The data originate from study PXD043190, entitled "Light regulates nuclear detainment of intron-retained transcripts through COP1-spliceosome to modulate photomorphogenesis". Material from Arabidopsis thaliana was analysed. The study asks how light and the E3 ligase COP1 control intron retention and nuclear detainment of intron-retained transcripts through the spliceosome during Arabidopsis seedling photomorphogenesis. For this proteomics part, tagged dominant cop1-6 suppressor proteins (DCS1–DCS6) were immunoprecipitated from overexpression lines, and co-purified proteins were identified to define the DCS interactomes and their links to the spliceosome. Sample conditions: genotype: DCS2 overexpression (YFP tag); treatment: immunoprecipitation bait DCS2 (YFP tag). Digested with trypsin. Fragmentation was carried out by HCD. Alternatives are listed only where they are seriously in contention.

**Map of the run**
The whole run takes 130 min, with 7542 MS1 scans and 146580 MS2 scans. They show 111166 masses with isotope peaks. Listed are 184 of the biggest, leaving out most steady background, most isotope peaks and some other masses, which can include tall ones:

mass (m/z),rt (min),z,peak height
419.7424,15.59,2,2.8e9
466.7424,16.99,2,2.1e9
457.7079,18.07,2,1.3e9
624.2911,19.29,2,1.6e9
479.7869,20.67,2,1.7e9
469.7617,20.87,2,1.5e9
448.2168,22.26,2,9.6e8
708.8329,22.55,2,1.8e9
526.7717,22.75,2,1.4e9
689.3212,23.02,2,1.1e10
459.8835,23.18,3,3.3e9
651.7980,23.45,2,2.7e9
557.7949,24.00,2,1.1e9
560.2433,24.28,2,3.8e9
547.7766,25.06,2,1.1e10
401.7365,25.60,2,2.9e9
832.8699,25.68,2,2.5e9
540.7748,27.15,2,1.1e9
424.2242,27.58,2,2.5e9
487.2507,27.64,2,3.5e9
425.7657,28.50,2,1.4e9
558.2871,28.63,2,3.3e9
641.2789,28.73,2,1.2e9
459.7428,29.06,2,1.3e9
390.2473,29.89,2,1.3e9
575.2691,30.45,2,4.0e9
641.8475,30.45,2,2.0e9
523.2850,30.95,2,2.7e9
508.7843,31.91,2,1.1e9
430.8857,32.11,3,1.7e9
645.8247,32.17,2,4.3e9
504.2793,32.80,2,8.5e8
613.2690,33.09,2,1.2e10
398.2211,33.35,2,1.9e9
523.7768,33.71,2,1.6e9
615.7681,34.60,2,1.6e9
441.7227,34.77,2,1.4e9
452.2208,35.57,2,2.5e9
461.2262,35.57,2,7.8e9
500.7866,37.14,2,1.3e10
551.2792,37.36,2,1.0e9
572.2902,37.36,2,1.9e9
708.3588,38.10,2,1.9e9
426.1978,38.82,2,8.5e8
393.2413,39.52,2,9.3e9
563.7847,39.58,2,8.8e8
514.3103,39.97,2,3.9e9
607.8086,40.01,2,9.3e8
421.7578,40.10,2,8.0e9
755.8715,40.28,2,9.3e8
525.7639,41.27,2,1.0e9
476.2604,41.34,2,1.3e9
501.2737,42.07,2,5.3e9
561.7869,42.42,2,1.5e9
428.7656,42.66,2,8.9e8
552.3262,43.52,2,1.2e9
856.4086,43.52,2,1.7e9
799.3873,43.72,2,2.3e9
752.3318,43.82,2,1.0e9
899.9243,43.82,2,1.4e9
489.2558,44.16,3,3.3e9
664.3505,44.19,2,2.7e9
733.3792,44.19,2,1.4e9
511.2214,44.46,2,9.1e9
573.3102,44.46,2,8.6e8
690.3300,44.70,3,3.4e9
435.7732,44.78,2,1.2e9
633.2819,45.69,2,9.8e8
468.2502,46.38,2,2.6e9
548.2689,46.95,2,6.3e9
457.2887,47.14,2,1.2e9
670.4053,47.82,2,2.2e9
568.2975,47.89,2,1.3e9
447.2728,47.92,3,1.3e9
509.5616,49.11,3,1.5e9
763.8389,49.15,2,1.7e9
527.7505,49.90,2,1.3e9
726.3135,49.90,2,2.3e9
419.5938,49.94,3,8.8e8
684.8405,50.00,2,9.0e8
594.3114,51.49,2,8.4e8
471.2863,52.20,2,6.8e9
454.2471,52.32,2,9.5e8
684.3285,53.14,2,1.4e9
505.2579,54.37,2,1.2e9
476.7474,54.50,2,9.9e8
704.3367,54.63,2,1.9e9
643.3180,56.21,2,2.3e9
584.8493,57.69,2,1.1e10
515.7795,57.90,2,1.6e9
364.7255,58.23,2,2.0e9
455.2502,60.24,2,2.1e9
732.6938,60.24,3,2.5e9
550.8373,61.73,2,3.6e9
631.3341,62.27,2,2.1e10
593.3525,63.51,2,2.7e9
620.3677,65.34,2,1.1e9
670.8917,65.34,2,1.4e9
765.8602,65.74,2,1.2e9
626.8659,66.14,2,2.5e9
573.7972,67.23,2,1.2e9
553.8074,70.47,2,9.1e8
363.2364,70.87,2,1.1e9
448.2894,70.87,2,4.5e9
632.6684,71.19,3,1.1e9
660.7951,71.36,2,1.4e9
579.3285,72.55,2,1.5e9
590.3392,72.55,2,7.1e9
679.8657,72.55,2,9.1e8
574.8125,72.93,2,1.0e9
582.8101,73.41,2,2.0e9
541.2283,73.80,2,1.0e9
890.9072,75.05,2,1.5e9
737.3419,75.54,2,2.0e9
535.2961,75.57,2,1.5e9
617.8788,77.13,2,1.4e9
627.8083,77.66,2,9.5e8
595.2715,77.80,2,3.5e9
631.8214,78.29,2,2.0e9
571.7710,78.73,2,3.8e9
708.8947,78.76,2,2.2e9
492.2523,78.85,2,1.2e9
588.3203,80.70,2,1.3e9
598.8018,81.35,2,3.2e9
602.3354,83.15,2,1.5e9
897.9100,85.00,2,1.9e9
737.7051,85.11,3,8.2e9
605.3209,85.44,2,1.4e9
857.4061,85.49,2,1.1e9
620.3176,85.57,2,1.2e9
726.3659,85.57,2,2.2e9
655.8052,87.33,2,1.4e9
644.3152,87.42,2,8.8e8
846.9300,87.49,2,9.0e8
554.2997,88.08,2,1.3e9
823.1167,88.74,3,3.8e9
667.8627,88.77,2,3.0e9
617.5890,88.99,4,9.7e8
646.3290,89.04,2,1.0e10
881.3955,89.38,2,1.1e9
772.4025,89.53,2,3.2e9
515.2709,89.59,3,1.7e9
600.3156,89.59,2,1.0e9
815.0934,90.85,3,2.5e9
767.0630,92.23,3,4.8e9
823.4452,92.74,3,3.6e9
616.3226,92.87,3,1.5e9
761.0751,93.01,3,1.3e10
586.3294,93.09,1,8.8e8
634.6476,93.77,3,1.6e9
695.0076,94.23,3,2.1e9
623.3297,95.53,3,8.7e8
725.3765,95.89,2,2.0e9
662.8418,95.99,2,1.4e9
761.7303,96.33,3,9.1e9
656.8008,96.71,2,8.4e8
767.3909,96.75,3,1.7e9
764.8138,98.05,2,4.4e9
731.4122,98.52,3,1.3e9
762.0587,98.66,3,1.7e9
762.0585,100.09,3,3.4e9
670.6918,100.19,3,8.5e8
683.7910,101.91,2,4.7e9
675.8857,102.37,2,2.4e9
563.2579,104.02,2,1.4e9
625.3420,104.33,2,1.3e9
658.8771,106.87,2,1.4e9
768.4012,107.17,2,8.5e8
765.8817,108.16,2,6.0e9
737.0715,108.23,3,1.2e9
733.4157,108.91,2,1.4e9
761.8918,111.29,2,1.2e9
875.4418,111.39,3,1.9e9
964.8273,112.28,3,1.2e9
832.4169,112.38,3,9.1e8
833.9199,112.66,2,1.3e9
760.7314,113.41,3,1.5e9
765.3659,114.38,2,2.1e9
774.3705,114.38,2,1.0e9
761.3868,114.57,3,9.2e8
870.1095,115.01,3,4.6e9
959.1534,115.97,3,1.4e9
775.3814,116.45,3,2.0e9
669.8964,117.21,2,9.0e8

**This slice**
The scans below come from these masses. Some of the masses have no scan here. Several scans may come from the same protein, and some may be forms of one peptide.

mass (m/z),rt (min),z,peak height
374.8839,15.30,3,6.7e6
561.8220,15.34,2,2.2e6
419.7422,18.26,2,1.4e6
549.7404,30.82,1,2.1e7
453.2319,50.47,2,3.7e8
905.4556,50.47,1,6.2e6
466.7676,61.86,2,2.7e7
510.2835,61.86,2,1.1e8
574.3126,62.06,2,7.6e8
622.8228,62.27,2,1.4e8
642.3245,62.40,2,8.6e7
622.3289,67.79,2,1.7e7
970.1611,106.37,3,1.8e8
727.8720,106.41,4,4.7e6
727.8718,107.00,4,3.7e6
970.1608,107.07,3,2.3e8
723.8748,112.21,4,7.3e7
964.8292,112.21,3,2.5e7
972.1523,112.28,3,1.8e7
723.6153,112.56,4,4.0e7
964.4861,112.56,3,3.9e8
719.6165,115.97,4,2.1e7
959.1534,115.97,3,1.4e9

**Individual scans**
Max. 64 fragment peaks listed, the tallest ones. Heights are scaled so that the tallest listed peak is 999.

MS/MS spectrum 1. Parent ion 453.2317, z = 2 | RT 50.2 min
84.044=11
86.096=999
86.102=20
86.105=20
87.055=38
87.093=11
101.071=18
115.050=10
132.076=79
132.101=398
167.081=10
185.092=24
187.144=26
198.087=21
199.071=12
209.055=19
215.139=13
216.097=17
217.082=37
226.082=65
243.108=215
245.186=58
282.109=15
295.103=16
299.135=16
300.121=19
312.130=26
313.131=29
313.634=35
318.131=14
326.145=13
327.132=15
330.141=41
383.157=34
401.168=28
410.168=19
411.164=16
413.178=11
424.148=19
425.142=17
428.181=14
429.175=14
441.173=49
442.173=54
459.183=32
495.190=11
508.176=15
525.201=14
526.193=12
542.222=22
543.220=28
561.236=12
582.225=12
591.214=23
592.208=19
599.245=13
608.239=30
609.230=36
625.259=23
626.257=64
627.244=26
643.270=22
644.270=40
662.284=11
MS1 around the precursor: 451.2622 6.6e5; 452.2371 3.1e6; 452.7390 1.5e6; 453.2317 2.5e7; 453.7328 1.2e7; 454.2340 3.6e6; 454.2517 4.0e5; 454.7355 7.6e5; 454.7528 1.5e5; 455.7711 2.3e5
Ions assigned: 132.101: y1 +L | 245.186: y2 +L | 243.108: b2 +NQ | 330.141: b3 +S | 459.183: b4 +E | 226.082: b2-NH3 | 312.130: b3-H2O | 441.173: b4-H2O | 542.222: b5-H2O | 643.270: b6-H2O | 87.055: a1 | 187.144: int TL-CO | 198.087: int QS-H2O | 199.071: int SE-H2O | 215.139: int TL | 216.097: int QS | 217.082: int SE | 300.121: int SET-H2O | 318.131: int SET | 84.044: Imm-E-H2O | 86.096: Imm-L/I | 101.071: Imm-Q
Proposed sequence: NQSETTLL
Match confidence: firm
From: DEAD-box ATP-dependent RNA helicase 35 (RH35, Q9LU46)

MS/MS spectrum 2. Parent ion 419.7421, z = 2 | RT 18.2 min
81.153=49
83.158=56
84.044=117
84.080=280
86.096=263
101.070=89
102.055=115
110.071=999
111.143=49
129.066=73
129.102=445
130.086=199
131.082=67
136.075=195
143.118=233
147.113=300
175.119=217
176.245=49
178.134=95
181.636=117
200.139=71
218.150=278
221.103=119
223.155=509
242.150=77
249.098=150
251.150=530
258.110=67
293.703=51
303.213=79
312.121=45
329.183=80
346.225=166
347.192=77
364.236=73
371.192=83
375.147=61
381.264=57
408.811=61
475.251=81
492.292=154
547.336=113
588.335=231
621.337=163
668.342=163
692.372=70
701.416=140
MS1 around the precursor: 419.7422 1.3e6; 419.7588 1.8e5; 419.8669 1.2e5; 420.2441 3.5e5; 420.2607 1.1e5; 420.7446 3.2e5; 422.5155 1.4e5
Ions assigned: 147.113: y1 +K | 218.150: y2 +A | 347.192: y3 +E | 475.251: y4 +Q | 588.335: y5 +L | 701.416: y6 +L | 251.150: b2 +HL | 364.236: b3 +L | 492.292: b4 +Q | 621.337: b5 +E | 692.372: b6 +A | 129.102: y1-H2O | 130.086: y1-NH3 | 200.139: y2-H2O | 329.183: y3-H2O | 346.225: b3-H2O | 223.155: a2 | 242.150: int LQ | 258.110: int QE | 371.192: int LQE | 84.044: Imm-E-H2O | 84.080: Imm-K-NH3 | 86.096: Imm-L/I | 101.070: Imm-Q | 102.055: Imm-E | 110.071: Imm-H
Proposed sequence: HLLQEAK
Match confidence: firm
From: DEAD-box ATP-dependent RNA helicase 35 (RH35, Q9LU46) (or a close relative)

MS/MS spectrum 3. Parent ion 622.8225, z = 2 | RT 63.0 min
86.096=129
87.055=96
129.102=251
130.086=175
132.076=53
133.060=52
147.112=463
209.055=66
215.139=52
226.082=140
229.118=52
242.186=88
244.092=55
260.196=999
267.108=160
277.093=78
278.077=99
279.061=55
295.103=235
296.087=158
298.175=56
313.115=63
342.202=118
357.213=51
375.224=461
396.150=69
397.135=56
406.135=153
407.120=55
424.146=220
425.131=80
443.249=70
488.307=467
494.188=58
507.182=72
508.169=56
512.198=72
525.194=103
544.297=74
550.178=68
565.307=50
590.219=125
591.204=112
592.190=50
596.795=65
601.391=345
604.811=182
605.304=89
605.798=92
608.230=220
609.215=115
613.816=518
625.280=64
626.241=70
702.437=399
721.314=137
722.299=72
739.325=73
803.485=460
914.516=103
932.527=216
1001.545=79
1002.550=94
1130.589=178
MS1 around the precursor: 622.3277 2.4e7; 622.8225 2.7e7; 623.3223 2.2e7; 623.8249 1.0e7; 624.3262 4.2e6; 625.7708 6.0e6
Ions assigned: 147.112: y1 +K | 260.196: y2 +L | 375.224: y3 +D | 488.307: y4 +L | 601.391: y5 +L | 702.437: y6 +T | 803.485: y7 +T | 932.527: y8 +E | 226.082: b2 +N[-17.0265]Q | 313.115: b3 +S | 129.102: y1-H2O | 130.086: y1-NH3 | 242.186: y2-H2O | 357.213: y3-H2O | 914.516: y8-H2O | 1001.545: y9-H2O | 1130.589: y10-NH3 | 565.307: y10-H2O²⁺ | 209.055: b2-NH3 | 295.103: b3-H2O | 296.087: b3-NH3 | 424.146: b4-H2O | 425.131: b4-NH3 | 525.194: b5-H2O | 626.241: b6-H2O | 739.325: b7-H2O | 613.816: precursor-H2O²⁺ | 215.139: int TL | 229.118: int LD | 342.202: int LLD | 443.249: int TLLD | 86.096: Imm-L/I | 1002.550: y9-H2O iso1
Proposed sequence: N[-17.0265]QSETTLLDLK
Match confidence: fair
Other contenders: NQ[-17.0265]SETTLLDLK [speculative]
From: DEAD-box ATP-dependent RNA helicase 35 (RH35, Q9LU46), if the peptide is right

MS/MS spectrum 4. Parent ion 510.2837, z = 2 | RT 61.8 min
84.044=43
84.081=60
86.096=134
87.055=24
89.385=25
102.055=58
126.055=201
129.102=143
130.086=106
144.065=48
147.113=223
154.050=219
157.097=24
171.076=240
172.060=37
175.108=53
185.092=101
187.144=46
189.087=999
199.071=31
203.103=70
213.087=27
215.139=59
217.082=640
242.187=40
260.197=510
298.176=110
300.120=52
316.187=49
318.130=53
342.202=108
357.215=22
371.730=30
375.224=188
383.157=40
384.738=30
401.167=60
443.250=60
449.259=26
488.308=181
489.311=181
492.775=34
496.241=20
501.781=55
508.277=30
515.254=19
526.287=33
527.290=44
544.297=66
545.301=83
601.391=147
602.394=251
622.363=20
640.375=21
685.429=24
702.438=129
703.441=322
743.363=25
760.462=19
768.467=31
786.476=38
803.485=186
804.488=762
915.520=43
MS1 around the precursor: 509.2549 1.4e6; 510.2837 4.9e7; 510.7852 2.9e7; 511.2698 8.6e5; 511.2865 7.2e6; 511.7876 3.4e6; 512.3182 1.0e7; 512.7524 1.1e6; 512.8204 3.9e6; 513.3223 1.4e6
Ions assigned: 147.113: y1 +K | 260.197: y2 +L | 375.224: y3 +D | 488.308: y4 +L | 601.391: y5 +L | 702.438: y6 +T | 803.485: y7 +T | 217.082: b2 +SE | 318.130: b3 +T | 129.102: y1-H2O | 130.086: y1-NH3 | 242.187: y2-H2O | 357.215: y3-H2O | 199.071: b2-H2O | 300.120: b3-H2O | 401.167: b4-H2O | 189.087: a2 | 175.108: int TT-CO | 185.092: int TT-H2O | 187.144: int TL-CO | 203.103: int TT | 215.139: int TL | 298.176: int TTL-H2O | 316.187: int TTL | 342.202: int LLD | 443.250: int TLLD | 84.044: Imm-E-H2O | 84.081: Imm-K-NH3 | 86.096: Imm-L/I | 102.055: Imm-E
Proposed sequence: SETTLLDLK
Match confidence: firm
From: DEAD-box ATP-dependent RNA helicase 35 (RH35, Q9LU46)

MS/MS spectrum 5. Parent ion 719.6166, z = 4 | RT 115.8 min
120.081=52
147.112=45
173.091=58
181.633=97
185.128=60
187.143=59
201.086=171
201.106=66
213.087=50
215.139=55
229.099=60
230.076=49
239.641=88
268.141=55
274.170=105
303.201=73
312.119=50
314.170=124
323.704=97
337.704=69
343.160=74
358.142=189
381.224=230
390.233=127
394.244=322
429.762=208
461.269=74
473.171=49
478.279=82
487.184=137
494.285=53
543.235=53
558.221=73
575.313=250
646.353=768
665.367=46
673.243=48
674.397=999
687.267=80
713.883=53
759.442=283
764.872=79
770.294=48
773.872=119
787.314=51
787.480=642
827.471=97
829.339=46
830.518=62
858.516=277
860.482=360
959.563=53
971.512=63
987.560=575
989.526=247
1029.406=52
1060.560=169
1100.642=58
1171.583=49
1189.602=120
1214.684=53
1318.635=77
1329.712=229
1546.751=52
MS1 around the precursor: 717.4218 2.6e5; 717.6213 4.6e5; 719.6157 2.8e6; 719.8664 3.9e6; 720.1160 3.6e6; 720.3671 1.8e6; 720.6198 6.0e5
Ions assigned: 147.112: y1 +K | 303.201: y3 +GV | 390.233: y4 +S | 461.269: y5 +A | 575.313: y6 +N | 646.353: y7 +A | 860.482: y9 +TI | 989.526: y10 +E | 1060.560: y11 +A | 1189.602: y12 +E | 1318.635: y13 +E | 1546.751: y15 +PM | 773.872: y15²⁺ | 268.141: b2 +[-17.0265]-QR | 381.224: b3 +I | 478.279: b4 +P | 239.641: b4²⁺ | 674.397: b6 +PV | 337.704: b6²⁺ | 787.480: b7 +L | 394.244: b7²⁺ | 858.516: b8 +A | 429.762: b8²⁺ | 987.560: b9 +E | 494.285: b9²⁺ | 1100.642: b10 +L | 1214.684: b11 +N | 1329.712: b12 +D | 713.883: b13²⁺ +P | 971.512: y10-H2O | 1171.583: y12-H2O | 764.872: y15-H2O²⁺ | 830.518: a8 | 959.563: a9 | 173.091: int AE-CO | 185.128: int LA | 187.143: int TI-CO | 201.086: int AE | 201.106: int PM-CO | 213.087: int DP | 215.139: int TI | 229.099: int PM | 230.076: int ND | 314.170: int LAE | 343.160: int LND | 358.142: int PME | 473.171: int DPME | 487.184: int PMEE | 558.221: int PMEEA | 687.267: int PMEEAE
Proposed sequence: [-17.0265]-QRIPPVLAELNDPMEEAETIANASGVK
Match confidence: firm
From: DEAD-box ATP-dependent RNA helicase 35 (RH35, Q9LU46)

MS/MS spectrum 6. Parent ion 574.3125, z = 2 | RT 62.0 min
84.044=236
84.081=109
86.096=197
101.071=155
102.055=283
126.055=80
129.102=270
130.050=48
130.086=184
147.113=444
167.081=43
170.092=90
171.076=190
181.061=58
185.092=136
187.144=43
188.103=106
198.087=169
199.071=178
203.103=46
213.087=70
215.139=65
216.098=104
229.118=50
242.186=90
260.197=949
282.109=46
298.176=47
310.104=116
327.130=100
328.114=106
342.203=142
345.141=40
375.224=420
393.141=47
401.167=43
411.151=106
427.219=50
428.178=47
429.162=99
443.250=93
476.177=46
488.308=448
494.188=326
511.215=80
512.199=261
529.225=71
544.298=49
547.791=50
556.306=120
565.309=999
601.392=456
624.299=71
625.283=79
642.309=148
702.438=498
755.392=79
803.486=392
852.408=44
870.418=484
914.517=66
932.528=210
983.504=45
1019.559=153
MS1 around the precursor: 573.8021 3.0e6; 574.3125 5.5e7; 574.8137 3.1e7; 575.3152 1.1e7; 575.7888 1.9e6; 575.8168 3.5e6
Relative to scan 4, the neutral mass is about 128.06 Da heavier. The peaks in common include that scan's y1, y2, y3, y4, y5, y6 and y7. Shifted by that mass: that scan's b2 to 345.141 (b3 here).
Ions assigned: 147.113: y1 +K | 260.197: y2 +L | 375.224: y3 +D | 488.308: y4 +L | 601.392: y5 +L | 702.438: y6 +T | 803.486: y7 +T | 932.528: y8 +E | 1019.559: y9 +S | 216.098: b2 +QS | 345.141: b3 +E | 129.102: y1-H2O | 130.086: y1-NH3 | 242.186: y2-H2O | 914.517: y8-H2O | 198.087: b2-H2O | 199.071: b2-NH3 | 327.130: b3-H2O | 328.114: b3-NH3 | 428.178: b4-H2O | 429.162: b4-NH3 | 529.225: b5-H2O | 642.309: b6-H2O | 755.392: b7-H2O | 870.418: b8-H2O | 983.504: b9-H2O | 101.071: a1 | 188.103: a2 | 565.309: precursor-H2O²⁺ | 185.092: int TT-H2O | 187.144: int TL-CO | 203.103: int TT | 215.139: int TL | 229.118: int LD | 342.203: int LLD | 443.250: int TLLD | 84.044: Imm-E-H2O | 84.081: Imm-K-NH3 | 86.096: Imm-L/I | 102.055: Imm-E
Proposed sequence: QSETTLLDLK
Match confidence: firm
From: DEAD-box ATP-dependent RNA helicase 35 (RH35, Q9LU46)

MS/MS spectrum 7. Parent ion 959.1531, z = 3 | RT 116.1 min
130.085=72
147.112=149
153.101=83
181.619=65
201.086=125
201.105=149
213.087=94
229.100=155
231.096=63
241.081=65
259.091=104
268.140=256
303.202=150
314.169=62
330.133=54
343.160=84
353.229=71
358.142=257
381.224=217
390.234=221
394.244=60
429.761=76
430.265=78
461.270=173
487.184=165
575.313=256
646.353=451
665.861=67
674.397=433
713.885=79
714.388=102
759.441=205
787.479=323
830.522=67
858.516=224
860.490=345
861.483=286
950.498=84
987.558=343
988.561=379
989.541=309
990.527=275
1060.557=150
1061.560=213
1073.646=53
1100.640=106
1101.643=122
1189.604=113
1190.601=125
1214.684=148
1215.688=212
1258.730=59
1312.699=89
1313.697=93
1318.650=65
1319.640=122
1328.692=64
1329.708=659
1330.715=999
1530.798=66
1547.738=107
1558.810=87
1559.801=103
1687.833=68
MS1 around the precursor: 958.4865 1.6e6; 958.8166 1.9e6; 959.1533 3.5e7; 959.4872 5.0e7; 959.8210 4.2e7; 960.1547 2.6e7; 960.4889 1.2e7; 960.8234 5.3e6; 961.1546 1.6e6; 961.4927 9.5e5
Same neutral mass as scan 5, in a different charge state and at about the same time. Shared peaks include scan 5's y4, y5, y6, y7, y9, y11, y12 and y13.
Ions assigned: 147.112: y1 +K | 303.202: y3 +GV | 390.234: y4 +S | 461.270: y5 +A | 575.313: y6 +N | 646.353: y7 +A | 759.441: y8 +I | 860.490: y9 +T | 1060.557: y11 +AE | 1189.604: y12 +E | 1318.650: y13 +E | 268.140: b2 +[-17.0265]-QR | 381.224: b3 +I | 674.397: b6 +PPV | 787.479: b7 +L | 394.244: b7²⁺ | 858.516: b8 +A | 429.761: b8²⁺ | 987.558: b9 +E | 1100.640: b10 +L | 1214.684: b11 +N | 1329.708: b12 +D | 713.885: b13²⁺ +P | 130.085: y1-NH3 | 1312.699: b12-NH3 | 353.229: a3 | 830.522: a8 | 201.086: int AE | 201.105: int PM-CO | 213.087: int DP | 229.100: int PM | 231.096: int ET | 241.081: int EE-H2O | 259.091: int EE | 314.169: int LAE | 343.160: int LND | 358.142: int PME | 487.184: int PMEE | 430.265: b8²⁺ iso1 | 714.388: b13²⁺ iso1 | 988.561: b9 iso1 | 1101.643: b10 iso1 | 1190.601: y12 iso1 | 1215.688: b11 iso1 | 1313.697: b12-NH3 iso1 | 1330.715: b12 iso1
Proposed sequence: [-17.0265]-QRIPPVLAELNDPMEEAETIANASGVK
Match confidence: firm
From: DEAD-box ATP-dependent RNA helicase 35 (RH35, Q9LU46)

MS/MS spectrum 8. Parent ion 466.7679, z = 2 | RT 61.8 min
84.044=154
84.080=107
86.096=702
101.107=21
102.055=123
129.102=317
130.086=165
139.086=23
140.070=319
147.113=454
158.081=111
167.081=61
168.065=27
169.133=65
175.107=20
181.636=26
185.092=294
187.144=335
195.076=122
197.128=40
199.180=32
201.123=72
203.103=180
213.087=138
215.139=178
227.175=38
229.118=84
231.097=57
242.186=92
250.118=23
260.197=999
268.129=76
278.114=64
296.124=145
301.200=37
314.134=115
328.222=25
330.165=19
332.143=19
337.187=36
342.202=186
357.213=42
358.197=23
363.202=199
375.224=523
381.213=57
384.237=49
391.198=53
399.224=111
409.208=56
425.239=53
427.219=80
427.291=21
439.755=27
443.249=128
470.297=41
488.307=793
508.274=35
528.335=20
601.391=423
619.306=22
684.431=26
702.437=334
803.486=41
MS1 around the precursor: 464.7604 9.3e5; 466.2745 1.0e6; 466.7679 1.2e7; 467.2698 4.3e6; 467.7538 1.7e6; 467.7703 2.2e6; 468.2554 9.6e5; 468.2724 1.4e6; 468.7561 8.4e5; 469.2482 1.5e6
Against scan 4, the neutral mass is about 87.03 Da lighter. The two peak together, so the shorter may have broken off the longer in the ion source. The peaks in common include scan 4's y1, y2, y3, y4, y5, y6 and y7. Shifted by that mass: scan 4's b3 to 231.097 (b2 here).
Ions assigned: 147.113: y1 +K | 260.197: y2 +L | 375.224: y3 +D | 488.307: y4 +L | 601.391: y5 +L | 301.200: y5²⁺ | 702.437: y6 +T | 803.486: y7 +T | 231.097: b2 +ET | 332.143: b3 +T | 129.102: y1-H2O | 130.086: y1-NH3 | 242.186: y2-H2O | 357.213: y3-H2O | 358.197: y3-NH3 | 470.297: y4-H2O | 684.431: y6-H2O | 213.087: b2-H2O | 314.134: b3-H2O | 427.219: b4-H2O | 102.055: a1 | 203.103: a2 | 187.144: int TL-CO | 197.128: int TL-H2O | 199.180: int LL-CO | 201.123: int LD-CO | 215.139: int TL | 227.175: int LL | 229.118: int LD | 328.222: int TLL | 342.202: int LLD | 443.249: int TLLD | 84.044: Imm-E-H2O | 84.080: Imm-K-NH3 | 86.096: Imm-L/I | 101.107: Imm-K
Proposed sequence: ETTLLDLK
Match confidence: firm
From: DEAD-box ATP-dependent RNA helicase 35 (RH35, Q9LU46)

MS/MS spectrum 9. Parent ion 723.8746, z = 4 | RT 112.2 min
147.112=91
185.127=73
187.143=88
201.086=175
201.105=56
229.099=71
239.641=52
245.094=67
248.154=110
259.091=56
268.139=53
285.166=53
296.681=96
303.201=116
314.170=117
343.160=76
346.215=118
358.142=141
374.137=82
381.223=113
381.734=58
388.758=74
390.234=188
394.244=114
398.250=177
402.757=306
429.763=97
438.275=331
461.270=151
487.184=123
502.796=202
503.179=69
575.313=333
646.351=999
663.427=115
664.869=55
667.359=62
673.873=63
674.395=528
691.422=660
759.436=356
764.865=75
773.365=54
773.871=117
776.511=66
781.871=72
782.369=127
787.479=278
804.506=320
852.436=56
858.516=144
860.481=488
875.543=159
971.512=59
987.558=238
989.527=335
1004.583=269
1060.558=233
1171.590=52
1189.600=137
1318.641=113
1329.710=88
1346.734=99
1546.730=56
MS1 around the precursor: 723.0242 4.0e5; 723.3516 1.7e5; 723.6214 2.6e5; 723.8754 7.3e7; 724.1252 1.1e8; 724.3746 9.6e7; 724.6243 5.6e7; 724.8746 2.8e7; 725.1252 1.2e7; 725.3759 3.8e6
Relative to scan 7, the neutral mass is about 17.03 Da heavier. Recurring here: scan 7's y5, y6, y7, y8, y9, y11, y12 and y13. Moved by the same mass, divided by the ion's charge: that scan's b2 to 285.166, b3 to 398.250, b6 to 691.422, b7 to 804.506, b7²⁺ to 402.757.
Ions assigned: 147.112: y1 +K | 303.201: y3 +GV | 390.234: y4 +S | 461.270: y5 +A | 575.313: y6 +N | 646.351: y7 +A | 759.436: y8 +I | 860.481: y9 +T | 989.527: y10 +E | 1060.558: y11 +A | 1189.600: y12 +E | 1318.641: y13 +E | 1546.730: y15 +PM | 773.871: y15²⁺ | 285.166: b2 +QR | 398.250: b3 +I | 248.154: b4²⁺ +P | 296.681: b5²⁺ +P | 691.422: b6 +V | 346.215: b6²⁺ | 804.506: b7 +L | 402.757: b7²⁺ | 875.543: b8 +A | 438.275: b8²⁺ | 1004.583: b9 +E | 502.796: b9²⁺ | 1346.734: b12 +LND | 673.873: b12²⁺ | 852.436: b15²⁺ +PME | 971.512: y10-H2O | 1171.590: y12-H2O | 764.865: y15-H2O²⁺ | 268.139: b2-NH3 | 381.223: b3-NH3 | 239.641: b4-NH3²⁺ | 674.395: b6-NH3 | 787.479: b7-NH3 | 394.244: b7-NH3²⁺ | 858.516: b8-NH3 | 429.763: b8-NH3²⁺ | 987.558: b9-NH3 | 1329.710: b12-NH3 | 664.869: b12-H2O²⁺ | 663.427: a6 | 776.511: a7 | 185.127: int LA | 201.086: int AE | 201.105: int PM-CO | 229.099: int PM | 259.091: int EE | 314.170: int LAE | 343.160: int LND | 358.142: int PME | 487.184: int PMEE
Proposed sequence: QRIPPVLAELNDPMEEAETIANASGVK
Match confidence: firm
From: DEAD-box ATP-dependent RNA helicase 35 (RH35, Q9LU46)

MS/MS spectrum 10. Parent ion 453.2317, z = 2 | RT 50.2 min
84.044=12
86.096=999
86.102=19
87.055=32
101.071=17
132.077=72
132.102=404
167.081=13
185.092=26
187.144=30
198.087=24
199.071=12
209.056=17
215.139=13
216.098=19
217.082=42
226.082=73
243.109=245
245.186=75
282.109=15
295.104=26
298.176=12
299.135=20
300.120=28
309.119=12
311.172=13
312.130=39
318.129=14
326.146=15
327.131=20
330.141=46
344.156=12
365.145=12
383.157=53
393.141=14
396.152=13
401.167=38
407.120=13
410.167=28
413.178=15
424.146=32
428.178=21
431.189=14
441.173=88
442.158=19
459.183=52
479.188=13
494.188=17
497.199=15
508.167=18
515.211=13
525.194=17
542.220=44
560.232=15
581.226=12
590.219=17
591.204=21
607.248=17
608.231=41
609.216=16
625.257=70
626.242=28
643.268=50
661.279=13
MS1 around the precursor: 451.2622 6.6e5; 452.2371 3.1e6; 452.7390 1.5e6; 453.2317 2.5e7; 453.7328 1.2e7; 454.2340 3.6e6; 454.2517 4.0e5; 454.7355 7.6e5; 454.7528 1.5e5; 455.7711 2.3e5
The same precursor as scan 1 and at about the same time. Recurring here: that scan's b2, b3, b4, y1 and y2.
Ions assigned: 132.102: y1 +L | 245.186: y2 +L | 243.109: b2 +NQ | 330.141: b3 +S | 459.183: b4 +E | 560.232: b5 +T | 661.279: b6 +T | 226.082: b2-NH3 | 312.130: b3-H2O | 441.173: b4-H2O | 442.158: b4-NH3 | 542.220: b5-H2O | 643.268: b6-H2O | 87.055: a1 | 431.189: a4 | 187.144: int TL-CO | 198.087: int QS-H2O | 199.071: int SE-H2O | 215.139: int TL | 216.098: int QS | 217.082: int SE | 300.120: int SET-H2O | 318.129: int SET | 84.044: Imm-E-H2O | 86.096: Imm-L/I | 101.071: Imm-Q
Proposed sequence: NQSETTLL
Match confidence: firm
From: DEAD-box ATP-dependent RNA helicase 35 (RH35, Q9LU46)

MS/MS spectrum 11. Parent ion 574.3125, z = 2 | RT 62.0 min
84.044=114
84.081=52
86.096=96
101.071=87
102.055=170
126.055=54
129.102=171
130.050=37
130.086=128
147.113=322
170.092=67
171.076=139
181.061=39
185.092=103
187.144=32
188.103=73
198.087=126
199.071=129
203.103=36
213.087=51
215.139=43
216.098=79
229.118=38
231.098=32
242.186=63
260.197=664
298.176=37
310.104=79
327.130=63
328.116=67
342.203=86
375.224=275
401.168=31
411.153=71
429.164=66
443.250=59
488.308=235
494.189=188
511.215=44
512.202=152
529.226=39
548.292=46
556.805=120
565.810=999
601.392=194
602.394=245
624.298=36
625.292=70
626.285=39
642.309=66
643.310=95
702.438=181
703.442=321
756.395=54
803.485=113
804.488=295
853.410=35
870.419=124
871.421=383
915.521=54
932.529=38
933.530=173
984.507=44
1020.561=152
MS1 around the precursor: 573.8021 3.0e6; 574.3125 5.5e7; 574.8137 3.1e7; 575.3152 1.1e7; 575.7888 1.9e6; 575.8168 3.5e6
The same precursor as scan 6 and at about the same time. Recurring here: scan 6's y1, y2, y3, y4, y5, y6, y7 and y8.
Ions assigned: 147.113: y1 +K | 260.197: y2 +L | 375.224: y3 +D | 488.308: y4 +L | 601.392: y5 +L | 702.438: y6 +T | 803.485: y7 +T | 932.529: y8 +E | 216.098: b2 +QS | 129.102: y1-H2O | 130.086: y1-NH3 | 242.186: y2-H2O | 198.087: b2-H2O | 199.071: b2-NH3 | 327.130: b3-H2O | 328.116: b3-NH3 | 429.164: b4-NH3 | 529.226: b5-H2O | 642.309: b6-H2O | 870.419: b8-H2O | 101.071: a1 | 188.103: a2 | 185.092: int TT-H2O | 187.144: int TL-CO | 203.103: int TT | 213.087: int ET-H2O | 215.139: int TL | 229.118: int LD | 231.098: int ET | 342.203: int LLD | 443.250: int TLLD | 84.044: Imm-E-H2O | 84.081: Imm-K-NH3 | 86.096: Imm-L/I | 102.055: Imm-E
Proposed sequence: QSETTLLDLK
Match confidence: firm
From: DEAD-box ATP-dependent RNA helicase 35 (RH35, Q9LU46)

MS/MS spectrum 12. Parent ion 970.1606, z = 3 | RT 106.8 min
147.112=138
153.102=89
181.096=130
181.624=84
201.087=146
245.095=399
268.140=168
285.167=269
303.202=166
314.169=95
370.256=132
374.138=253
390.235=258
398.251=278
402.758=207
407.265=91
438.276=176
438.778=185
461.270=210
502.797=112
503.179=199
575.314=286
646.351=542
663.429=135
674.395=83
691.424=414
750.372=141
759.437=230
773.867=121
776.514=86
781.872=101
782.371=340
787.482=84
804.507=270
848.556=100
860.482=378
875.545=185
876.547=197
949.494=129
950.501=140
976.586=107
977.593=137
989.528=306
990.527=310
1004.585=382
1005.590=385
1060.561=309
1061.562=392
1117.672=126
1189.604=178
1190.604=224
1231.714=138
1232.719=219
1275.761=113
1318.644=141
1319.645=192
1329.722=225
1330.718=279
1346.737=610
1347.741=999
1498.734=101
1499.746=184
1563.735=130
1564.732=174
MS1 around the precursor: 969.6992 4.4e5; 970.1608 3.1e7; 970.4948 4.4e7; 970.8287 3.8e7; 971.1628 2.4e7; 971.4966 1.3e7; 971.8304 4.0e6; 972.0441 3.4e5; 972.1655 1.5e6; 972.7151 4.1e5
Compared with scan 9, the neutral mass is about 15.99 Da heavier. Recurring here: that scan's y6, y7, y8, y9, y10, y11, y12 and y13. Moved by the same mass, divided by the ion's charge: that scan's y15²⁺ to 781.872.
Ions assigned: 147.112: y1 +K | 303.202: y3 +GV | 390.235: y4 +S | 461.270: y5 +A | 575.314: y6 +N | 646.351: y7 +A | 759.437: y8 +I | 860.482: y9 +T | 989.528: y10 +E | 1060.561: y11 +A | 1189.604: y12 +E | 1318.644: y13 +E | 781.872: y15²⁺ +PM[+15.9949] | 285.167: b2 +QR | 398.251: b3 +I | 691.424: b6 +PPV | 804.507: b7 +L | 402.758: b7²⁺ | 875.545: b8 +A | 438.276: b8²⁺ | 1004.585: b9 +E | 502.797: b9²⁺ | 1117.672: b10 +L | 1231.714: b11 +N | 1346.737: b12 +D | 1498.734: y15-CH4SO | 268.140: b2-NH3 | 674.395: b6-NH3 | 787.482: b7-NH3 | 1329.722: b12-NH3 | 370.256: a3 | 663.429: a6 | 776.514: a7 | 976.586: a9 | 201.087: int AE | 245.095: int PM[+15.9949] | 314.169: int LAE | 374.138: int PM[+15.9949]E | 407.265: int IPPV | 503.179: int PM[+15.9949]EE | 438.778: b8²⁺ iso1 | 876.547: b8 iso1 | 990.527: y10 iso1 | 1005.590: b9 iso1 | 1061.562: y11 iso1 | 1190.604: y12 iso1 | 1319.645: y13 iso1 | 1330.718: b12-NH3 iso1 | 1347.741: b12 iso1
Proposed sequence: QRIPPVLAELNDPM[+15.9949]EEAETIANASGVK
Match confidence: firm
From: DEAD-box ATP-dependent RNA helicase 35 (RH35, Q9LU46)

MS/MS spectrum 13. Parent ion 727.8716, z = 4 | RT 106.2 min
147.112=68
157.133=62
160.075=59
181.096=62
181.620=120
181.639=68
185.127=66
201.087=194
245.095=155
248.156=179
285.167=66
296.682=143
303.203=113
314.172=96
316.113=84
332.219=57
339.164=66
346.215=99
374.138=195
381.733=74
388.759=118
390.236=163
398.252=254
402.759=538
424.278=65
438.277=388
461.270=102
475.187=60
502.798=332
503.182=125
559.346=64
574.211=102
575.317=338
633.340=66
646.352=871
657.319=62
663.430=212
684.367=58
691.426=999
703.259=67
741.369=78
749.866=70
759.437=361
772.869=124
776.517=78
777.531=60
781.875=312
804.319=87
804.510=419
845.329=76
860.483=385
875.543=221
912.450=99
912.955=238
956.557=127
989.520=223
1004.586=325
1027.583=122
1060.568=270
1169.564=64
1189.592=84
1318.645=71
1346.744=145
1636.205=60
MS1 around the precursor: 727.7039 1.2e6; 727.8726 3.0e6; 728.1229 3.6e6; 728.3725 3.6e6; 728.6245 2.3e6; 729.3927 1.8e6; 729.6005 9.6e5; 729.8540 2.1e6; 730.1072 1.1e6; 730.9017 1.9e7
The same neutral mass as scan 12, in a different charge state. Recurring here: scan 12's y7, y8, y9, y10, y11, y12, y13 and y15²⁺.
Ions assigned: 147.112: y1 +K | 303.203: y3 +GV | 390.236: y4 +S | 461.270: y5 +A | 575.317: y6 +N | 646.352: y7 +A | 759.437: y8 +I | 860.483: y9 +T | 989.520: y10 +E | 1060.568: y11 +A | 1189.592: y12 +E | 1318.645: y13 +E | 781.875: y15²⁺ +PM[+15.9949] | 285.167: b2 +QR | 398.252: b3 +I | 248.156: b4²⁺ +P | 296.682: b5²⁺ +P | 691.426: b6 +V | 346.215: b6²⁺ | 804.510: b7 +L | 402.759: b7²⁺ | 875.543: b8 +A | 438.277: b8²⁺ | 1004.586: b9 +E | 502.798: b9²⁺ | 559.346: b10²⁺ +L | 1346.744: b12 +ND | 772.869: y15-H2O²⁺ | 663.430: a6 | 776.517: a7 | 157.133: int LA-CO | 185.127: int LA | 201.087: int AE | 245.095: int PM[+15.9949] | 314.172: int LAE | 374.138: int PM[+15.9949]E | 503.182: int PM[+15.9949]EE | 703.259: int PM[+15.9949]EEAE
Proposed sequence: QRIPPVLAELNDPM[+15.9949]EEAETIANASGVK
Match confidence: good
From: DEAD-box ATP-dependent RNA helicase 35 (RH35, Q9LU46)

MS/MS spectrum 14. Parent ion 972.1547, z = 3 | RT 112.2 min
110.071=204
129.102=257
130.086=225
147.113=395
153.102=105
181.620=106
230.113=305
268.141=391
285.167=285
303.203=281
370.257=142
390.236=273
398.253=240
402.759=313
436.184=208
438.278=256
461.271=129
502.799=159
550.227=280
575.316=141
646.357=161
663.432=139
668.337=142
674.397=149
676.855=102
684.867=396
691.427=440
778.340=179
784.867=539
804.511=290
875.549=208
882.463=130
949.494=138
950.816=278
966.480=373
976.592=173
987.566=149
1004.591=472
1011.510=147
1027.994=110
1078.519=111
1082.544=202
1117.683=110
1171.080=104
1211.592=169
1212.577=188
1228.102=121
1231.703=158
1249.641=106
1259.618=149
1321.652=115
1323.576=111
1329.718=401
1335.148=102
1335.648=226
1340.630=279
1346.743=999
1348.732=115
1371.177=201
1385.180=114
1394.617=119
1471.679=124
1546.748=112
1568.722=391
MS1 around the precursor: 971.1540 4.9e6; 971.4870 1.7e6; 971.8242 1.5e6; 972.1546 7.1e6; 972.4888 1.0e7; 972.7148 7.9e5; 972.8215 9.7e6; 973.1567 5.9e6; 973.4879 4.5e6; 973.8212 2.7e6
Ions assigned: nothing assigned
Proposed sequence: no reliable match

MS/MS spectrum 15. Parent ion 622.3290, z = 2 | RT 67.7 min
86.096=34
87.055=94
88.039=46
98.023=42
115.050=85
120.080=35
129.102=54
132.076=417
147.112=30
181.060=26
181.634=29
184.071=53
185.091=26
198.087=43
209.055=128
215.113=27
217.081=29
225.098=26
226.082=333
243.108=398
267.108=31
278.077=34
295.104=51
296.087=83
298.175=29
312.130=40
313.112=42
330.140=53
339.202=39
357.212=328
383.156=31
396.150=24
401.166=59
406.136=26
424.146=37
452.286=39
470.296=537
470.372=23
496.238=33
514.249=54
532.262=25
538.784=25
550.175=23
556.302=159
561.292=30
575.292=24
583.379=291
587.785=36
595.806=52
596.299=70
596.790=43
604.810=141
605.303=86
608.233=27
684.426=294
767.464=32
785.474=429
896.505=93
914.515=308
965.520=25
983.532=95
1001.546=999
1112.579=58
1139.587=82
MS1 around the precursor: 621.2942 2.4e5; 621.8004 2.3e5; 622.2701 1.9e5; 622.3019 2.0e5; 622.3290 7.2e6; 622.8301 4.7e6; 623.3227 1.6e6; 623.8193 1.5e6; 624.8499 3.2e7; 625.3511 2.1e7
Relative to scan 1, the neutral mass is about 338.19 Da heavier. Recurring here: scan 1's b2 and b3. Moved by the same mass: scan 1's y1 to 470.296 (y4 here), y2 to 583.379 (y5 here).
Ions assigned: 147.112: y1 +K | 357.212: y3 +D[-18.0106]L | 470.296: y4 +L | 583.379: y5 +L | 684.426: y6 +T | 785.474: y7 +T | 914.515: y8 +E | 1001.546: y9 +S | 243.108: b2 +NQ | 330.140: b3 +S | 129.102: y1-H2O | 339.202: y3-H2O | 452.286: y4-H2O | 767.464: y7-H2O | 896.505: y8-H2O | 983.532: y9-H2O | 1112.579: y10-NH3 | 556.302: y10-H2O²⁺ | 225.098: b2-H2O | 226.082: b2-NH3 | 312.130: b3-H2O | 313.112: b3-NH3 | 87.055: a1 | 215.113: a2 | 217.081: int SE | 86.096: Imm-L/I
Proposed sequence: NQSETTLLD[-18.0106]LK
Match confidence: good
From: DEAD-box ATP-dependent RNA helicase 35 (RH35, Q9LU46)

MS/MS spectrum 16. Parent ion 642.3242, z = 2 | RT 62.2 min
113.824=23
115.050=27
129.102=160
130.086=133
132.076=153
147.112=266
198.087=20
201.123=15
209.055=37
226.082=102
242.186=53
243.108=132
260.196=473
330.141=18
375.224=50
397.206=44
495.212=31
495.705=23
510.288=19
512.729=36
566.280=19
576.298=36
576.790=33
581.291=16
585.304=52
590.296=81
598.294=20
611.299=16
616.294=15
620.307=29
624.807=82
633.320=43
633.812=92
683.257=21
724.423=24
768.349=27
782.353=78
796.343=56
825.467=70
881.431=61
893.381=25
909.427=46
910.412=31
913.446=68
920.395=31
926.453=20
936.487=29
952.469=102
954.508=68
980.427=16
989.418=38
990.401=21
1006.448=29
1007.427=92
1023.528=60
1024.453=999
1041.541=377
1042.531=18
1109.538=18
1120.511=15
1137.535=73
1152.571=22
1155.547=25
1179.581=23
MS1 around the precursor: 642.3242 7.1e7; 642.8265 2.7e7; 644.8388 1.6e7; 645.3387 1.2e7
Ions assigned: nothing assigned
Proposed sequence: unassigned

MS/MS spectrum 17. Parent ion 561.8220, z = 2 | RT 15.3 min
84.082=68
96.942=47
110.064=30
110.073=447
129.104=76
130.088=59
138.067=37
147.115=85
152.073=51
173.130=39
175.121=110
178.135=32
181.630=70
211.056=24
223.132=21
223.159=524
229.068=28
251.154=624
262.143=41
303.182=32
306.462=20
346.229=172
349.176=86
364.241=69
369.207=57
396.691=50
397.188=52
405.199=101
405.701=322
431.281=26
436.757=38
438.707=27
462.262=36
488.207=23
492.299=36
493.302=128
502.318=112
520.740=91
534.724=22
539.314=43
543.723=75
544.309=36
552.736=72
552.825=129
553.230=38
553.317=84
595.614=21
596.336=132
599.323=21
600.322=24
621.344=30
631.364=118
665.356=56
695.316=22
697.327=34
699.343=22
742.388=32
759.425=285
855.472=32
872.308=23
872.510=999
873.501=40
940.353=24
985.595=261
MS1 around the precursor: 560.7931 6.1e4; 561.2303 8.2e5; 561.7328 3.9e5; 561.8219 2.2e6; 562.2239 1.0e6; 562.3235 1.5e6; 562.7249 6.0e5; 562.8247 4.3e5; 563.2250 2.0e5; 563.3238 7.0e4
Compared with scan 2, this peptide measures about 284.16 Da heavier. Recurring here: scan 2's b2, b3, b4 and b5. Shifted by that mass: scan 2's y1 to 431.281 (y3 here), y2 to 502.318 (y4 here), y3 to 631.364 (y5 here), y4 to 759.425 (y6 here), y5 to 872.510 (y7 here).
Ions assigned: 175.121: y1 +R | 303.182: y2 +Q | 431.281: y3 +K | 502.318: y4 +A | 631.364: y5 +E | 759.425: y6 +Q | 872.510: y7 +L | 436.757: y7²⁺ | 985.595: y8 +L | 493.302: y8²⁺ | 251.154: b2 +HL | 364.241: b3 +L | 492.299: b4 +Q | 621.344: b5 +E | 742.388: y6-NH3 | 855.472: y7-NH3 | 346.229: b3-H2O | 223.159: a2 | 552.825: precursor-H2O²⁺ | 553.317: precursor-NH3²⁺ | 84.082: Imm-K-NH3 | 110.073: Imm-H
Proposed sequence: HLLQEAKQR
Match confidence: firm
From: DEAD-box ATP-dependent RNA helicase 35 (RH35, Q9LU46) (or a close relative)

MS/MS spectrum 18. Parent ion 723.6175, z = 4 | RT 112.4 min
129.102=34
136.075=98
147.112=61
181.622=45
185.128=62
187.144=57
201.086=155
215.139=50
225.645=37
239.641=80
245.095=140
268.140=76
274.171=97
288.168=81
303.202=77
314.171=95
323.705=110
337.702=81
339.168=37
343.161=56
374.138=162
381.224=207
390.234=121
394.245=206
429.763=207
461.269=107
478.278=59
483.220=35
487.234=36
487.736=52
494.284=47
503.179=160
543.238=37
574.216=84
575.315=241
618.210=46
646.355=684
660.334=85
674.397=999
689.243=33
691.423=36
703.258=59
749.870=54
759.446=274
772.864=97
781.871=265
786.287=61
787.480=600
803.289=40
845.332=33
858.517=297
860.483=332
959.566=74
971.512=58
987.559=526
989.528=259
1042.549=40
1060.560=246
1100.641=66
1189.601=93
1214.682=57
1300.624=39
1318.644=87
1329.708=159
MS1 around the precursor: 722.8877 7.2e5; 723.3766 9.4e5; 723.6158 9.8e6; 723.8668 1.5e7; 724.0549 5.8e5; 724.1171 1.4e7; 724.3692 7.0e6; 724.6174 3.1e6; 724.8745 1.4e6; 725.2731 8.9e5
Against scan 7, this peptide measures about 16.00 Da heavier. The peaks in common include scan 7's y4, y5, y6, y7, y9, y11, y12 and y13.
Ions assigned: 147.112: y1 +K | 303.202: y3 +GV | 390.234: y4 +S | 461.269: y5 +A | 575.315: y6 +N | 646.355: y7 +A | 860.483: y9 +TI | 989.528: y10 +E | 1060.560: y11 +A | 1189.601: y12 +E | 1318.644: y13 +E | 781.871: y15²⁺ +PM[+15.9949] | 268.140: b2 +[-17.0265]-QR | 381.224: b3 +I | 478.278: b4 +P | 239.641: b4²⁺ | 288.168: b5²⁺ +P | 674.397: b6 +V | 337.702: b6²⁺ | 787.480: b7 +L | 394.245: b7²⁺ | 858.517: b8 +A | 429.763: b8²⁺ | 987.559: b9 +E | 494.284: b9²⁺ | 1100.641: b10 +L | 1214.682: b11 +N | 1329.708: b12 +D | 129.102: y1-H2O | 971.512: y10-H2O | 1042.549: y11-H2O | 1300.624: y13-H2O | 749.870: y15-CH4SO²⁺ | 772.864: y15-H2O²⁺ | 959.566: a9 | 185.128: int LA | 187.144: int TI-CO | 201.086: int AE | 215.139: int TI | 245.095: int PM[+15.9949] | 314.171: int LAE | 343.161: int LND | 374.138: int PM[+15.9949]E | 503.179: int PM[+15.9949]EE | 574.216: int PM[+15.9949]EEA | 703.258: int PM[+15.9949]EEAE
Proposed sequence: [-17.0265]-QRIPPVLAELNDPM[+15.9949]EEAETIANASGVK
Match confidence: firm
From: DEAD-box ATP-dependent RNA helicase 35 (RH35, Q9LU46)

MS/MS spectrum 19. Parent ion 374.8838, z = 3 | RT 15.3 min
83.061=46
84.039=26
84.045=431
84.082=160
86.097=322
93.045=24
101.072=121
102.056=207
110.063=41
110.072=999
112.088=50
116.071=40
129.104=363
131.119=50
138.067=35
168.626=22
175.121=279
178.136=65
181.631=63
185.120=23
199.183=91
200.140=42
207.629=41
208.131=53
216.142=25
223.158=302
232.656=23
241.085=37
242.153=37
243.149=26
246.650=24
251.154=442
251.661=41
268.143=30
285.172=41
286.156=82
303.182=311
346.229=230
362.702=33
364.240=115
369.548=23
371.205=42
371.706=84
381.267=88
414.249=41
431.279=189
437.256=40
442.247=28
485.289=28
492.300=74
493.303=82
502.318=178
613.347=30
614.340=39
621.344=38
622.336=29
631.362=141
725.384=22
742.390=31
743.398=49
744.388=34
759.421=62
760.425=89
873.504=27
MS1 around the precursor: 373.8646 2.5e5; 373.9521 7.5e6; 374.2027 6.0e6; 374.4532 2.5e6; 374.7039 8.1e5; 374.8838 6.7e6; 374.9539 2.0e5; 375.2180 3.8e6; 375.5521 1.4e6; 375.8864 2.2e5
Same neutral mass as scan 17, in a different charge state and at about the same time. The peaks in common include that scan's b5, y1, y2, y3, y4, y5, y6 and y8²⁺.
Ions assigned: 175.121: y1 +R | 303.182: y2 +Q | 431.279: y3 +K | 216.142: y3²⁺ | 502.318: y4 +A | 251.661: y4²⁺ | 631.362: y5 +E | 759.421: y6 +Q | 493.303: y8²⁺ +LL | 251.154: b2 +HL | 364.240: b3 +L | 492.300: b4 +Q | 246.650: b4²⁺ | 621.344: b5 +E | 285.172: y2-H2O | 286.156: y2-NH3 | 414.249: y3-NH3 | 207.629: y3-NH3²⁺ | 485.289: y4-NH3 | 243.149: y4-NH3²⁺ | 613.347: y5-H2O | 614.340: y5-NH3 | 742.390: y6-NH3 | 371.205: y6-H2O²⁺ | 346.229: b3-H2O | 223.158: a2 | 200.140: int AK | 242.153: int LQ | 84.045: Imm-E-H2O | 84.082: Imm-K-NH3 | 86.097: Imm-L/I | 101.072: Imm-Q | 102.056: Imm-E | 110.072: Imm-H | 112.088: Imm-R-NH3
Proposed sequence: HLLQEAKQR
Match confidence: firm
From: DEAD-box ATP-dependent RNA helicase 35 (RH35, Q9LU46) (or a close relative)

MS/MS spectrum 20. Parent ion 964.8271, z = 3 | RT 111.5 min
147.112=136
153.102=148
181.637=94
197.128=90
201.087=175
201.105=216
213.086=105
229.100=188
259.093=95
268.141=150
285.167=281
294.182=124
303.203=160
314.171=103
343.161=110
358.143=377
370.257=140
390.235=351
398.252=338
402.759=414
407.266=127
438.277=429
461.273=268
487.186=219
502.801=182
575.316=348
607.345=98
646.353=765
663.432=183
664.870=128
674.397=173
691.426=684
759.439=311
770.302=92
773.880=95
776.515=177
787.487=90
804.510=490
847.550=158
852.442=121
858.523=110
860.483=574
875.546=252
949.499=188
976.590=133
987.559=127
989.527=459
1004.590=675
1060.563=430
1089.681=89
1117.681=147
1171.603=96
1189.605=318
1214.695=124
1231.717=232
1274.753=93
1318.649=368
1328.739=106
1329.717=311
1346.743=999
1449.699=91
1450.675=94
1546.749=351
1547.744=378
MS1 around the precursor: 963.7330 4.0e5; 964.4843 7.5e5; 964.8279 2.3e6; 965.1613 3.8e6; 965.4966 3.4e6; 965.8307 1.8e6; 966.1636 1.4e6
Same neutral mass as scan 9, at another charge. Shared peaks include scan 9's y8, y9, y10, y11, y12, y13, y15 and y15²⁺.
Ions assigned: 147.112: y1 +K | 303.203: y3 +GV | 390.235: y4 +S | 461.273: y5 +A | 575.316: y6 +N | 646.353: y7 +A | 759.439: y8 +I | 860.483: y9 +T | 989.527: y10 +E | 1060.563: y11 +A | 1189.605: y12 +E | 1318.649: y13 +E | 1449.699: y14 +M | 1546.749: y15 +P | 773.880: y15²⁺ | 285.167: b2 +QR | 398.252: b3 +I | 691.426: b6 +PPV | 804.510: b7 +L | 402.759: b7²⁺ | 875.546: b8 +A | 438.277: b8²⁺ | 1004.590: b9 +E | 502.801: b9²⁺ | 1117.681: b10 +L | 1231.717: b11 +N | 1346.743: b12 +D | 852.442: b15²⁺ +PME | 1171.603: y12-H2O | 268.141: b2-NH3 | 674.397: b6-NH3 | 787.487: b7-NH3 | 858.523: b8-NH3 | 987.559: b9-NH3 | 1214.695: b11-NH3 | 1328.739: b12-H2O | 1329.717: b12-NH3 | 664.870: b12-H2O²⁺ | 370.257: a3 | 663.432: a6 | 776.515: a7 | 847.550: a8 | 976.590: a9 | 1089.681: a10 | 197.128: int PV | 201.087: int AE | 201.105: int PM-CO | 213.086: int DP | 229.100: int PM | 259.093: int EE | 294.182: int PPV | 314.171: int LAE | 343.161: int LND | 358.143: int PME | 407.266: int IPPV | 487.186: int PMEE | 607.345: int PPVLAE | 1547.744: y15 iso1
Proposed sequence: QRIPPVLAELNDPMEEAETIANASGVK
Match confidence: firm
From: DEAD-box ATP-dependent RNA helicase 35 (RH35, Q9LU46)

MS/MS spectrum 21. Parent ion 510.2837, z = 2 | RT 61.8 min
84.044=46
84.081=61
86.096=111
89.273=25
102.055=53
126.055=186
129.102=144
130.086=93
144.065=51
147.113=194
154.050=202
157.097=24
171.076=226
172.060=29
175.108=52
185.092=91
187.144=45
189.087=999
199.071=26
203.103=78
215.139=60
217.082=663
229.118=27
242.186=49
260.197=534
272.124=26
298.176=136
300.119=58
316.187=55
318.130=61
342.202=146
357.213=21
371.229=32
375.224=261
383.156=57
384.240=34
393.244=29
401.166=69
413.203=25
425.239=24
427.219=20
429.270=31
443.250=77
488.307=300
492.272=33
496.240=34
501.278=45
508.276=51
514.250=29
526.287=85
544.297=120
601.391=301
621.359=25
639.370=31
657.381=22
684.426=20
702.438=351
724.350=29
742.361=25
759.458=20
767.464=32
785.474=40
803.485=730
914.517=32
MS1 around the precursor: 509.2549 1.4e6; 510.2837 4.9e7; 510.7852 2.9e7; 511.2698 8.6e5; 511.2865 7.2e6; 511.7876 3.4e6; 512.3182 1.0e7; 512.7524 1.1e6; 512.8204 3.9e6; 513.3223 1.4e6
Same precursor as scan 4 and at about the same time. Shared peaks include that scan's b3, y1, y2, y3, y4, y5, y6 and y7.
Ions assigned: 147.113: y1 +K | 260.197: y2 +L | 375.224: y3 +D | 488.307: y4 +L | 601.391: y5 +L | 702.438: y6 +T | 803.485: y7 +T | 217.082: b2 +SE | 318.130: b3 +T | 129.102: y1-H2O | 130.086: y1-NH3 | 242.186: y2-H2O | 357.213: y3-H2O | 684.426: y6-H2O | 785.474: y7-H2O | 393.244: y7-H2O²⁺ | 914.517: y8-H2O | 199.071: b2-H2O | 300.119: b3-H2O | 401.166: b4-H2O | 514.250: b5-H2O | 742.361: b7-H2O | 189.087: a2 | 501.278: precursor-H2O²⁺ | 175.108: int TT-CO | 185.092: int TT-H2O | 187.144: int TL-CO | 203.103: int TT | 215.139: int TL | 229.118: int LD | 298.176: int TTL-H2O | 316.187: int TTL | 342.202: int LLD | 429.270: int TTLL | 443.250: int TLLD | 84.044: Imm-E-H2O | 84.081: Imm-K-NH3 | 86.096: Imm-L/I | 102.055: Imm-E
Proposed sequence: SETTLLDLK
Match confidence: firm
From: DEAD-box ATP-dependent RNA helicase 35 (RH35, Q9LU46)

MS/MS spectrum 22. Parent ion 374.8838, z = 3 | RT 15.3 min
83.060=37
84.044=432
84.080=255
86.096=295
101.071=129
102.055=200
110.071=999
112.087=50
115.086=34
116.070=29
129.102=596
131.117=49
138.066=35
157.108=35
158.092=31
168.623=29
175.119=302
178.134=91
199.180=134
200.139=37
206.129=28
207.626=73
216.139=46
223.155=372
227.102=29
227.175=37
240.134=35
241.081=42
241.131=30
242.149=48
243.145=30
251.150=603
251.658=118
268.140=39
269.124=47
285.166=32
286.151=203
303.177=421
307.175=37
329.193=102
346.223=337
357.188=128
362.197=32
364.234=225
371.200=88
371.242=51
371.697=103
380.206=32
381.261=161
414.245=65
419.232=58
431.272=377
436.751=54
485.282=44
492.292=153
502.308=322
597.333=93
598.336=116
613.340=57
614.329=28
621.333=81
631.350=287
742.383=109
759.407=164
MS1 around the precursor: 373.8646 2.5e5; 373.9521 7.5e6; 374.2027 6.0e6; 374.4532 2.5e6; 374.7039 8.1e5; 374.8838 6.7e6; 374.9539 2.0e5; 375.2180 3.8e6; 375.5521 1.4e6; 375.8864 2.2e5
The same precursor as scan 19 and at about the same time. Recurring here: scan 19's y1, y2, y3, y3²⁺, y4, y4²⁺, y5 and y6.
Ions assigned: 175.119: y1 +R | 303.177: y2 +Q | 431.272: y3 +K | 216.139: y3²⁺ | 502.308: y4 +A | 251.658: y4²⁺ | 631.350: y5 +E | 759.407: y6 +Q | 380.206: y6²⁺ | 436.751: y7²⁺ +L | 251.150: b2 +HL | 364.234: b3 +L | 492.292: b4 +Q | 621.333: b5 +E | 157.108: y1-H2O | 158.092: y1-NH3 | 285.166: y2-H2O | 286.151: y2-NH3 | 414.245: y3-NH3 | 207.626: y3-NH3²⁺ | 485.282: y4-NH3 | 243.145: y4-NH3²⁺ | 613.340: y5-H2O | 614.329: y5-NH3 | 307.175: y5-H2O²⁺ | 742.383: y6-NH3 | 371.200: y6-H2O²⁺ | 371.697: y6-NH3²⁺ | 346.223: b3-H2O | 223.155: a2 | 199.180: int LL-CO | 200.139: int AK | 227.175: int LL | 242.149: int LQ | 84.044: Imm-E-H2O | 84.080: Imm-K-NH3 | 86.096: Imm-L/I | 101.071: Imm-Q | 102.055: Imm-E | 110.071: Imm-H | 112.087: Imm-R-NH3
Proposed sequence: HLLQEAKQR
Match confidence: firm
From: DEAD-box ATP-dependent RNA helicase 35 (RH35, Q9LU46) (or a close relative)

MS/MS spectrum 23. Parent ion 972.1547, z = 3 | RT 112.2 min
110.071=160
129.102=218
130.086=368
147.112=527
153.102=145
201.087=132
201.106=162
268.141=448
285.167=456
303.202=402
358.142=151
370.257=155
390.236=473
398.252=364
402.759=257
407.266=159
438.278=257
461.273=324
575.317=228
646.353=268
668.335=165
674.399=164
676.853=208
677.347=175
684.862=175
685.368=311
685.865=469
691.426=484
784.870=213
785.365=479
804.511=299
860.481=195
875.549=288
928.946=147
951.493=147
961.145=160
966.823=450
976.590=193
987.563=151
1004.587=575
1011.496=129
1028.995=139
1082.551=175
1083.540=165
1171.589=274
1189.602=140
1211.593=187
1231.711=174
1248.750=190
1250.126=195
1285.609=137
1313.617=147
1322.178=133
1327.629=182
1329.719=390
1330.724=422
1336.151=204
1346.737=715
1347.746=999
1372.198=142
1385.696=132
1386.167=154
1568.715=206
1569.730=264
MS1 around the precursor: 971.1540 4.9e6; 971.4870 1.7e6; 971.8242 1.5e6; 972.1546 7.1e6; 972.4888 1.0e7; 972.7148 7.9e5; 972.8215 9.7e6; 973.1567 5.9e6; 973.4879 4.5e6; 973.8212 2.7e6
Against scan 9, the neutral mass is about 21.97 Da heavier. The peaks in common include that scan's b12, y1, y3, y4, y5, y6, y7 and y9. Shifted by that mass, divided by the ion's charge: that scan's y10 to 1011.496, y11 to 1082.551, y12 to 1211.593, y15 to 1568.715, y15²⁺ to 784.870.
Ions assigned: 147.112: y1 +K | 303.202: y3 +GV | 390.236: y4 +S | 461.273: y5 +A | 575.317: y6 +N | 646.353: y7 +A | 860.481: y9 +TI | 1011.496: y10 +E[+21.9819] | 1082.551: y11 +A | 1211.593: y12 +E | 1568.715: y15 +PME | 784.870: y15²⁺ | 285.167: b2 +QR | 398.252: b3 +I | 691.426: b6 +PPV | 804.511: b7 +L | 402.759: b7²⁺ | 875.549: b8 +A | 438.278: b8²⁺ | 1004.587: b9 +E | 1231.711: b11 +LN | 1346.737: b12 +D | 129.102: y1-H2O | 130.086: y1-NH3 | 1250.126: y24-H2O²⁺ | 268.141: b2-NH3 | 674.399: b6-NH3 | 987.563: b9-NH3 | 1329.719: b12-NH3 | 370.257: a3 | 976.590: a9 | 201.087: int AE | 358.142: int PME | 407.266: int IPPV | 1330.724: b12-NH3 iso1 | 1347.746: b12 iso1 | 1569.730: y15 iso1
Proposed sequence: QRIPPVLAELNDPMEEAETIANASGVK plus a sodium ion in place of a proton (+21.982 Da), site not determined
Match confidence: good
From: DEAD-box ATP-dependent RNA helicase 35 (RH35, Q9LU46)

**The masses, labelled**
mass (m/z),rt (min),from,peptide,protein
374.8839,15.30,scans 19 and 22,HLLQEAKQR,RH35 (or a close relative)
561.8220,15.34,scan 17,HLLQEAKQR,RH35 (or a close relative)
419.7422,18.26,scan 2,HLLQEAK,RH35 (or a close relative)
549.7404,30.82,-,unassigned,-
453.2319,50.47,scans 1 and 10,NQSETTLL,RH35
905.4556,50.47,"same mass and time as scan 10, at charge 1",NQSETTLL,RH35
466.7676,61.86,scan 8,ETTLLDLK,RH35
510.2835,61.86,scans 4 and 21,SETTLLDLK,RH35
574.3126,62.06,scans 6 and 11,QSETTLLDLK,RH35
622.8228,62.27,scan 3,N[-17.0265]QSETTLLDLK (uncertain),"RH35, if the peptide is right"
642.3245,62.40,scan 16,unassigned,-
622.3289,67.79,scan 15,NQSETTLLD[-18.0106]LK,RH35
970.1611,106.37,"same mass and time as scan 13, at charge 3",QRIPPVLAELNDPM[+15.9949]EEAETIANASGVK,RH35
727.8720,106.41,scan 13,QRIPPVLAELNDPM[+15.9949]EEAETIANASGVK,RH35
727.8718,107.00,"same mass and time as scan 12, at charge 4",QRIPPVLAELNDPM[+15.9949]EEAETIANASGVK,RH35
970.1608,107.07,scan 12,QRIPPVLAELNDPM[+15.9949]EEAETIANASGVK,RH35
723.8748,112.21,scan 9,QRIPPVLAELNDPMEEAETIANASGVK,RH35
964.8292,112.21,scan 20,QRIPPVLAELNDPMEEAETIANASGVK,RH35
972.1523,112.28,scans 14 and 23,QRIPPVLAELNDPMEEAETIANASGVK with a sodium ion in place of a proton (+21.982 Da); the site is not settled,RH35
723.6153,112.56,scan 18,[-17.0265]-QRIPPVLAELNDPM[+15.9949]EEAETIANASGVK,RH35
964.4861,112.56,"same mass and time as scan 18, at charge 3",[-17.0265]-QRIPPVLAELNDPM[+15.9949]EEAETIANASGVK,RH35
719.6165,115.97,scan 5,[-17.0265]-QRIPPVLAELNDPMEEAETIANASGVK,RH35
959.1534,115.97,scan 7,[-17.0265]-QRIPPVLAELNDPMEEAETIANASGVK,RH35

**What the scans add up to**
- Scans 1, 2, 4, 5, 6, 7, 8, 9, 10, 11, 12, 13, 15, 17, 18, 19, 20, 21, 22 and 23: 8 peptides of DEAD-box ATP-dependent RNA helicase 35 (RH35, Q9LU46). These scans cover residues 504-548 of its 591 residues. 2 of the peptides could also come from a close relative. Scan 3 may belong here too.